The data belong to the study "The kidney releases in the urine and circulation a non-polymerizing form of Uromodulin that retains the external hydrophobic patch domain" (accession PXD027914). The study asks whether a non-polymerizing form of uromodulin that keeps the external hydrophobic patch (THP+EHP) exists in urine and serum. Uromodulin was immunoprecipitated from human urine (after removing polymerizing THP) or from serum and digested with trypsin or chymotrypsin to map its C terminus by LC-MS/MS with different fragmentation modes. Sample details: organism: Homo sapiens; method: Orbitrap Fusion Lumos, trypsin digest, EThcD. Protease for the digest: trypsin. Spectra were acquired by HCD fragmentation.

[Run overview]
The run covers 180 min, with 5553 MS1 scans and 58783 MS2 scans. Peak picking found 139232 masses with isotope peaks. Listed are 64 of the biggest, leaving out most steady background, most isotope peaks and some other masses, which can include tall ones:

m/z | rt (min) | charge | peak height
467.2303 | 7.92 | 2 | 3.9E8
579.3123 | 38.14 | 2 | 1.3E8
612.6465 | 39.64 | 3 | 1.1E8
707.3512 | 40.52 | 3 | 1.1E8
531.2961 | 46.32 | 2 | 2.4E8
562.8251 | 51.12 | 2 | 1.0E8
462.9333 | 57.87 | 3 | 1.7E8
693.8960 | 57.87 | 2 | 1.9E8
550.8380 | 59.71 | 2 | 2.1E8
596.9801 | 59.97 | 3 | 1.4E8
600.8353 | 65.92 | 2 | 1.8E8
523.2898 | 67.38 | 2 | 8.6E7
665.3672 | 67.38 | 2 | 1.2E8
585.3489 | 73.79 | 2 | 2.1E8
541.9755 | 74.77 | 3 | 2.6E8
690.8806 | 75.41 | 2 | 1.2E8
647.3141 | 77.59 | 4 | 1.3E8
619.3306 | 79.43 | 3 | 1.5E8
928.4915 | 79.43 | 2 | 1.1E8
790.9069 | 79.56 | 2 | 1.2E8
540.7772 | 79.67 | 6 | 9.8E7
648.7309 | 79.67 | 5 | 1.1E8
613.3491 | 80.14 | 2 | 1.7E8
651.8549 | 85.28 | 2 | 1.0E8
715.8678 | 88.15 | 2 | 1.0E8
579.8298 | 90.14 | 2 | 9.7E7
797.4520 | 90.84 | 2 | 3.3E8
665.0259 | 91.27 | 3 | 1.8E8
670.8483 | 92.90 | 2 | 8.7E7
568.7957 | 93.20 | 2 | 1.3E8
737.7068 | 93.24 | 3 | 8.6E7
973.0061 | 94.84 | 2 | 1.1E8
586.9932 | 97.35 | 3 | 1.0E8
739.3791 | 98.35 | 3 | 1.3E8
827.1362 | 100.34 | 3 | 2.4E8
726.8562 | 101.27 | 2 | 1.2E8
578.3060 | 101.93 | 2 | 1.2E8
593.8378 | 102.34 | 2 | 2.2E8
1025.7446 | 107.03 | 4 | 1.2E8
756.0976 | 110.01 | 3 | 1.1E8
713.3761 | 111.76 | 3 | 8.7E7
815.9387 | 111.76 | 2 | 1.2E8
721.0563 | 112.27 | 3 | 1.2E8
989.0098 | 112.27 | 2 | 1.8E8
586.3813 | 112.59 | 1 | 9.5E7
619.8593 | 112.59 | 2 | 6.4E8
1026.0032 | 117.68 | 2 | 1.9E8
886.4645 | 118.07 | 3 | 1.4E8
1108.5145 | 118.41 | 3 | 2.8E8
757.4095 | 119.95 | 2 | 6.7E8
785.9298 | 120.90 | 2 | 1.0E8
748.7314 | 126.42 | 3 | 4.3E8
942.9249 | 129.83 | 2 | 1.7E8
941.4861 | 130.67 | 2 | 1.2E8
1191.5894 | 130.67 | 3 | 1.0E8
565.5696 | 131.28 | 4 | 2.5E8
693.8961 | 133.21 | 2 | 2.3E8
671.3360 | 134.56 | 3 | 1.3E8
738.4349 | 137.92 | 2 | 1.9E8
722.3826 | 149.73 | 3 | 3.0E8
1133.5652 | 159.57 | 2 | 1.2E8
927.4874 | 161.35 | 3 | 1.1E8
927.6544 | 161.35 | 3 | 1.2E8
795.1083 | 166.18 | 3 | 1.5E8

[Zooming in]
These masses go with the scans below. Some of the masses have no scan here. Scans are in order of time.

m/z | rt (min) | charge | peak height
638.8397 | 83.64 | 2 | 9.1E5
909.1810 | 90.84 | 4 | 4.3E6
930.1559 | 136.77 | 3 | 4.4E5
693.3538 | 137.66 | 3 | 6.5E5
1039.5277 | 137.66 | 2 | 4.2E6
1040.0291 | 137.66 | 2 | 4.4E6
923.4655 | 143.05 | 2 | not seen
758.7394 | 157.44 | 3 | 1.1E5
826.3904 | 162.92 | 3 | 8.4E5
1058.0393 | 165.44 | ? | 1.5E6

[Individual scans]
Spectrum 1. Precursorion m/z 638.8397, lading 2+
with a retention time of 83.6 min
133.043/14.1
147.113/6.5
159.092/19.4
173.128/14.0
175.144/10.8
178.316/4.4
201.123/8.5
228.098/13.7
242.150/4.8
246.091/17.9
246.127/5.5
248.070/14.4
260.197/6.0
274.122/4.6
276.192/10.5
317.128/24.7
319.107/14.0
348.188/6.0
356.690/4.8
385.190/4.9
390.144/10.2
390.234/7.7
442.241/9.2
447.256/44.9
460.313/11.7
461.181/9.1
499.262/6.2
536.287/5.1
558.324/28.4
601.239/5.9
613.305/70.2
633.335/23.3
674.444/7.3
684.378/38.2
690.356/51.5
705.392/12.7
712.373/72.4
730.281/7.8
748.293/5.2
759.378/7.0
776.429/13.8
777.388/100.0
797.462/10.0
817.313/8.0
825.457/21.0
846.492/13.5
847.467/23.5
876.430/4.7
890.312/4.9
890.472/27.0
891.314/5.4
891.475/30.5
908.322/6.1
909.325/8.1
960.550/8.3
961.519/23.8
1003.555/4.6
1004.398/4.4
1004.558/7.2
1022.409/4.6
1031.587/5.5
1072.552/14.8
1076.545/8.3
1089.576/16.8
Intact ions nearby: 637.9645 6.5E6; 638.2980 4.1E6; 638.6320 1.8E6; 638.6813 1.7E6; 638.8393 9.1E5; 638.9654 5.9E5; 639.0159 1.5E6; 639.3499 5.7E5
Peak identities: y5 558.324, b3 317.128, y8 847.467, b2 246.091, y7 776.429, y6 705.392, y9 960.550, y1 147.113, y3 348.188, y10 1031.587
Suggested sequence: MNALAAFPINSK 0.90

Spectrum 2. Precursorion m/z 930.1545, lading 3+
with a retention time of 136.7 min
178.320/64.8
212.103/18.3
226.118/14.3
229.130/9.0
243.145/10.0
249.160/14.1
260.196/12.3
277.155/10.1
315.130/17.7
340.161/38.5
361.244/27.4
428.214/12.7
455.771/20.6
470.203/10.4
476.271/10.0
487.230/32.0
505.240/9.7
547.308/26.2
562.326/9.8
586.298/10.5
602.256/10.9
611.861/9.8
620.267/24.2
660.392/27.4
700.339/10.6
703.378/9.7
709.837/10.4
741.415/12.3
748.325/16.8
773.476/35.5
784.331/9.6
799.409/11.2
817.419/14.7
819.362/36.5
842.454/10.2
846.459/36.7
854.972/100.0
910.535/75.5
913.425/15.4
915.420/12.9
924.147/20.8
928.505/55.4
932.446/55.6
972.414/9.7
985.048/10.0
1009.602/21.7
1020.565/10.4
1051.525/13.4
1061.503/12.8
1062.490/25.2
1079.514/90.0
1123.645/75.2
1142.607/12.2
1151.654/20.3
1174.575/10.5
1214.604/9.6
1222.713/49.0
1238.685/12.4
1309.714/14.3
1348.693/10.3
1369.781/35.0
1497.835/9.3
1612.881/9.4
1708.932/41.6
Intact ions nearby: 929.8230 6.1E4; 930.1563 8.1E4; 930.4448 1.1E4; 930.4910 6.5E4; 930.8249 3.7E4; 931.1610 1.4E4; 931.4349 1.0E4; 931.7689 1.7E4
Peak identities: y15²⁺ 854.972, b9 1079.514, y8 910.535, y10 1123.645, b8 932.446, y16²⁺ 928.505, y11 1222.713, y15 1708.932, internal-PNQ 340.161, y15-NH3²⁺ 846.459, b7 819.362, y7 773.476, y12 1369.781, b4-H2O 487.230, y6 660.392, y3 361.244, y5 547.308, b9-NH3 1062.490, b5 620.267, y9 1009.602, p-NH3³⁺ 924.147, y8²⁺ 455.771, internal-PN 212.103, internal-DQA 315.130, b6 748.325, a9 1051.525, b8-NH3 915.420, b9-H2O 1061.503, internal-DQAL 428.214, y2 260.196, b5-H2O 602.256, internal-PNQFVN 700.339, internal-PNQFV 586.298, y18²⁺ 1020.565, b12²⁺ 709.837, y22³⁺ 842.454, y4 476.271, y17²⁺ 985.048, internal-NK 243.145, y11²⁺ 611.861, y10²⁺ 562.326, b4 505.240, y13 1497.835
Suggested sequence: FDNKDQALFPNQFVNVHLLADTLK at M+1 0.99

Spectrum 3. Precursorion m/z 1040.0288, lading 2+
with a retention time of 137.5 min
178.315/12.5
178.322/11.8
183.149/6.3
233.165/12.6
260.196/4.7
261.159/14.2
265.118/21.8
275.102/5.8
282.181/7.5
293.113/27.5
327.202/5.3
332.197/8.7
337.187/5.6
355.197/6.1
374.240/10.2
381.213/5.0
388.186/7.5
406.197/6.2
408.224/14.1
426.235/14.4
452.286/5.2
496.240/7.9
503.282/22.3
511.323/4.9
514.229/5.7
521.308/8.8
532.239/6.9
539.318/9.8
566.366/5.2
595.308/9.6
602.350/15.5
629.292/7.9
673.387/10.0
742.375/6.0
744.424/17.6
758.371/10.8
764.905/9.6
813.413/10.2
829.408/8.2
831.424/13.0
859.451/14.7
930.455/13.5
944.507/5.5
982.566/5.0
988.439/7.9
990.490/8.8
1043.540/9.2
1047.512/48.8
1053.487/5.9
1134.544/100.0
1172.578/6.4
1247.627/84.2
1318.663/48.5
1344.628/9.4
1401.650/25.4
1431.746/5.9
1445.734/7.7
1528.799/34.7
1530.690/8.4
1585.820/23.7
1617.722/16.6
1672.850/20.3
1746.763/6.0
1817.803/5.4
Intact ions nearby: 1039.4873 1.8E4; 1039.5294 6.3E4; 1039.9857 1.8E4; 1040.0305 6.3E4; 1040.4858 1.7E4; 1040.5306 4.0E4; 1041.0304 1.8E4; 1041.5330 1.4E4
Peak identities: y11 1134.544, y12 1247.627, y10 1047.512, y13 1318.663, y15 1528.799, b2 293.113, y16 1585.820, y4 503.282, a2 265.118, y17 1672.850, y7 744.424, y5 602.350, y8 859.451, b8 831.424, y3 374.240, b8-H2O 813.413, y6 673.387, internal-PLALSG 539.318, y15²⁺ 764.905, y9 990.490, b6-H2O 629.292, b3-H2O 388.186, internal-PLA 282.181, b5-H2O 532.239, b3 406.197, internal-LSGP 355.197, b7-H2O 742.375, y14 1431.746, b2-H2O 275.102, b9 944.507, y2 260.196
Suggested sequence: EYLSGPLALSGMDAAVENIK at M+1 0.99

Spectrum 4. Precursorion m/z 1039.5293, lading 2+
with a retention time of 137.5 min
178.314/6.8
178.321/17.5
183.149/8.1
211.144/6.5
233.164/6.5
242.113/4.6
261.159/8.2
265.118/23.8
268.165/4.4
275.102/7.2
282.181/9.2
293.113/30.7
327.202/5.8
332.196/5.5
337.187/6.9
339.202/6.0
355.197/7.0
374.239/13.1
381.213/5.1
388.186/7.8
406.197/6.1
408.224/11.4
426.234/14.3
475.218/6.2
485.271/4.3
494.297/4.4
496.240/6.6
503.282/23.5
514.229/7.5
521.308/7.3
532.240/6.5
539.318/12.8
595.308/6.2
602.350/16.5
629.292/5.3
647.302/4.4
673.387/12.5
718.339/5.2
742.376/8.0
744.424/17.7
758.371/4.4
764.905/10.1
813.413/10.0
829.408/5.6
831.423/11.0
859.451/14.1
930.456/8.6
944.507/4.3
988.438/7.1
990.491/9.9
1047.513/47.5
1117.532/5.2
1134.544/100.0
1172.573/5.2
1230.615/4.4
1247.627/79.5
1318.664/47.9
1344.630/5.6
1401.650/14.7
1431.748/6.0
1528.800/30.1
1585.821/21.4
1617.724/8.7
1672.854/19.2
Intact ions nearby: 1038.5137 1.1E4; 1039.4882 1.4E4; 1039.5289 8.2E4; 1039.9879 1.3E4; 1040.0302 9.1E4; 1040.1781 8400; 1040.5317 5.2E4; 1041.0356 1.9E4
Peak identities: y11 1134.544, y12 1247.627, y13 1318.664, y10 1047.513, b2 293.113, y15 1528.800, a2 265.118, y4 503.282, y16 1585.821, y17 1672.854, y7 744.424, y5 602.350, y8 859.451, y3 374.239, internal-PLALSG 539.318, y6 673.387, b8 831.423, y15²⁺ 764.905, b8-H2O 813.413, y9 990.491, internal-PLA 282.181, internal-PL-CO 183.149, b7-H2O 742.376, b3-H2O 388.186, b2-H2O 275.102, internal-LSGP 355.197, internal-PL 211.144, b5-H2O 532.240, b4-H2O 475.218, b3 406.197, internal-GPLA 339.202, y14 1431.748, b6-H2O 629.292, internal-SGP 242.113, internal-GPL 268.165, b6 647.302, y4-H2O 485.271, b9 944.507
Suggested sequence: EYLSGPLALSGMDAAVENIK 0.99

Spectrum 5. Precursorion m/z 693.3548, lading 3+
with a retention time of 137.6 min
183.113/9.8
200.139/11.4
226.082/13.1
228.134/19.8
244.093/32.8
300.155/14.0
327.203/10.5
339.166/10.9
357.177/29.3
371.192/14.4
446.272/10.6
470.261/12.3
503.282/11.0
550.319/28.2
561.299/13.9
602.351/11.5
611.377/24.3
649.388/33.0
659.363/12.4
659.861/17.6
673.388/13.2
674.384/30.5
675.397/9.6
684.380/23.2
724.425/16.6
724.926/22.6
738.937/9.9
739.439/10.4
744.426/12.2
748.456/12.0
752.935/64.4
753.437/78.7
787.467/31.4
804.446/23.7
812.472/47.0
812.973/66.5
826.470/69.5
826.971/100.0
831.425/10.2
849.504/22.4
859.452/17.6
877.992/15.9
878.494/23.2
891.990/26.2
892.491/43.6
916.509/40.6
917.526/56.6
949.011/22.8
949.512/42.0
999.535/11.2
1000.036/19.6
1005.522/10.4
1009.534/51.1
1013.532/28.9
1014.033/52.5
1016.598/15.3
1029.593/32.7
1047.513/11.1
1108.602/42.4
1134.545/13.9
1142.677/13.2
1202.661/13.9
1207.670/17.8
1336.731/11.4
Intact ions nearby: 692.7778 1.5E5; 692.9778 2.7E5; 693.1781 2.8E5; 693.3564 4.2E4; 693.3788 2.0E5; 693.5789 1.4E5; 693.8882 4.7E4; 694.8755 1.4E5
Same neutral mass as scan 4, at another charge and at about the same time. The peaks in common include that scan's b8, y4, y5, y6, y7, y8, y10 and y11.
Peak identities: b10-H2O 1013.532, y8 859.452, y11 1134.545, y6 673.388, y7 744.426, y5 602.351, y10 1047.513, y4 503.282, b8 831.425
Suggested sequence: EYLSGPLALSGMDAAVENIK 0.90
Probable second peptide in the scan: ALDAVIESVTGALK (2+), giving b3 300.155, b4 371.192, b5 470.261, y8 804.446, y9 917.526, b10 999.535, y10 1016.598, y12 1202.661

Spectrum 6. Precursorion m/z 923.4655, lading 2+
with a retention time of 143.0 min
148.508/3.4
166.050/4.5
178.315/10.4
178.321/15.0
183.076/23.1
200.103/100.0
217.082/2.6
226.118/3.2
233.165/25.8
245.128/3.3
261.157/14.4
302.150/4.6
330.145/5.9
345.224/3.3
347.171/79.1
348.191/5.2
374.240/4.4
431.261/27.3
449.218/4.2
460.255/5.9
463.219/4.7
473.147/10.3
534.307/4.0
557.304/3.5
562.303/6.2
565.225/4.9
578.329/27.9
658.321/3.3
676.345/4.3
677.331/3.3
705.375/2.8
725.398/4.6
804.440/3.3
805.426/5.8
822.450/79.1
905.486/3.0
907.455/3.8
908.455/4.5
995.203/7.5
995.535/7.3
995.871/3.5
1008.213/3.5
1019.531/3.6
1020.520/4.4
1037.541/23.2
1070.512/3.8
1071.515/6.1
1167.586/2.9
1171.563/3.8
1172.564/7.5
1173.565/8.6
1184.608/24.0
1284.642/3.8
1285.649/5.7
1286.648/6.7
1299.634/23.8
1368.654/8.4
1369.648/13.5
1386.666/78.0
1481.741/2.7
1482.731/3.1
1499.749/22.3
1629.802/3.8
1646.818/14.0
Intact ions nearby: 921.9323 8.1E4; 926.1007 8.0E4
Peak identities: b2 200.103, b3 347.171, y7 822.450, y12 1386.666, y5 578.329, y4 431.261, y10 1184.608, y11 1299.634, y9 1037.541, b2-NH3 183.076, y13 1499.749, y2 261.157, y14 1646.818, y12-NH3 1369.648, y12-H2O 1368.654, internal-PFFGL 562.303, b3-NH3 330.145, b4 460.255, y7-NH3 805.426, internal-FIS 348.191, internal-FISD 463.219, y6 725.398, y3 374.240, y9-NH3 1020.520, internal-PFFGLN 676.345, internal-PFFG 449.218, y14-NH3 1629.802, y9-H2O 1019.531, internal-PF 245.128, y13-NH3 1482.731, y8-H2O 905.486, y10-NH3 1167.586, y13-H2O 1481.741
Suggested sequence: AQFISDFNTPFFGLNK 0.99

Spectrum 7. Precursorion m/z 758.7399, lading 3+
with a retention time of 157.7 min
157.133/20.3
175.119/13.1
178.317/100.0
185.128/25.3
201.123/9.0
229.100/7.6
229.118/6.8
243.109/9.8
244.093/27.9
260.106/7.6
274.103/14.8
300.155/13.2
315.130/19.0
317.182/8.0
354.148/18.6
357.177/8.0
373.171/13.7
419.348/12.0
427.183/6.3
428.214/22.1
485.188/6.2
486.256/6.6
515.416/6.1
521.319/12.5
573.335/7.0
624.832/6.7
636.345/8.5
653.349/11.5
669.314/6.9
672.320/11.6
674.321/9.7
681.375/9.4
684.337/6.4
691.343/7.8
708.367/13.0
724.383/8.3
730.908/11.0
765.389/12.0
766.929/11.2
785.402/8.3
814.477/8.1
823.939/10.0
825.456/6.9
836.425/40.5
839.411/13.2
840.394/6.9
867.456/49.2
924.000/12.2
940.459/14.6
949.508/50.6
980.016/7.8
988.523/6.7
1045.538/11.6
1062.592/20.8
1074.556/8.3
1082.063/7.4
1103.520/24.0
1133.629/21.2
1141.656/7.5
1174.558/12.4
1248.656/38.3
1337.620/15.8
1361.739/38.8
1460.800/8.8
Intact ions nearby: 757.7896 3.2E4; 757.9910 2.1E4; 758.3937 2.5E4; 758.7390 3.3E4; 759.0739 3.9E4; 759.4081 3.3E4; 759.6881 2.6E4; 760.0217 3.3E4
Peak identities: y8 949.508, y16²⁺ 867.456, y7 836.425, y12 1361.739, y11 1248.656, internal-DQ 244.093, b2 185.128, b4 428.214, y10 1133.629, y9 1062.592, a2 157.133, internal-ADQ 315.130, internal-SDA 274.103, internal-EDK 373.171, b3 300.155, y1 175.119, y4 521.319, y17²⁺ 924.000, y6 765.389, y19²⁺ 1045.538, y13²⁺ 730.908, y15²⁺ 823.939, y12²⁺ 681.375, internal-IS 201.123, y13 1460.800, y5 636.345, internal-DQI 357.177, internal-LD 229.118, y11²⁺ 624.832
Suggested sequence: IADQISDAVLDAIIAEDKFAR 0.99

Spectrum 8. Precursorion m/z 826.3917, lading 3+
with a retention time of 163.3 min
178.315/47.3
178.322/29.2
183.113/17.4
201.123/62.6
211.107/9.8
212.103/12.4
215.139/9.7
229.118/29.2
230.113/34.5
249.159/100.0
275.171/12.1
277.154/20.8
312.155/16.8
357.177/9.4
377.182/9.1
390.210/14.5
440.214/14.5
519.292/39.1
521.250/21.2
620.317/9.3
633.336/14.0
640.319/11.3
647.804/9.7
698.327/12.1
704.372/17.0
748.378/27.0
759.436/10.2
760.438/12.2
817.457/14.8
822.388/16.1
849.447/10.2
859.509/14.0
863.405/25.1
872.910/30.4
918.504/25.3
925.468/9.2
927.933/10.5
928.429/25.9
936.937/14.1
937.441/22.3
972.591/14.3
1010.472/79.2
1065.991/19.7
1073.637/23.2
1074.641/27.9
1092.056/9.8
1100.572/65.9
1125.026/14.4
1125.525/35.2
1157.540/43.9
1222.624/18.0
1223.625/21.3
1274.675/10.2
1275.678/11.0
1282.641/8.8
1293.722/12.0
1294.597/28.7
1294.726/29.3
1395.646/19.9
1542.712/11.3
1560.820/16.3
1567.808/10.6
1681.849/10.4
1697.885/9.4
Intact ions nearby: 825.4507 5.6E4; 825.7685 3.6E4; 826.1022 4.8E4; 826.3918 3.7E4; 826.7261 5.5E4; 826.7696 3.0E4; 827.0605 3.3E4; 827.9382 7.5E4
Peak identities: y9 1010.472, a2 201.123, y10 1157.540, y19²⁺ 13C 1125.525, internal-TQ 230.113, y15²⁺ 872.910, b2 229.118, y11 1294.597, y7 748.378, y16-NH3²⁺ 928.429, y8 863.405, y16²⁺ 13C 937.441, y5 521.250, y12 1395.646, y18-NH3²⁺ 1065.991, b3-H2O 312.155, y14²⁺ 822.388, b4-H2O 440.214, y4 390.210, y19²⁺ 1125.026, y16²⁺ 936.937, internal-TQ-H2O 212.103, y12²⁺ 698.327, y13 1542.712, y16-H2O²⁺ 927.933, b2-H2O 211.107, y11²⁺ 647.804, y6 620.317, internal-TQF 377.182
Suggested sequence: EVTQFQTTFTHFFDQVMGASR 0.99

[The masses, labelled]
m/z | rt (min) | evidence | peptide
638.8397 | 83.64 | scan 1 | MNALAAFPINSK
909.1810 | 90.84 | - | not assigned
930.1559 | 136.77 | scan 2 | FDNKDQALFPNQFVNVHLLADTLK at M+1
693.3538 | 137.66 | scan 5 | EYLSGPLALSGMDAAVENIK
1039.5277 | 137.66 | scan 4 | EYLSGPLALSGMDAAVENIK
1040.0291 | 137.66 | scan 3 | EYLSGPLALSGMDAAVENIK at M+1
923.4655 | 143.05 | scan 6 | AQFISDFNTPFFGLNK
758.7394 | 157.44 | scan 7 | IADQISDAVLDAIIAEDKFAR
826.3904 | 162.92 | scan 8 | EVTQFQTTFTHFFDQVMGASR
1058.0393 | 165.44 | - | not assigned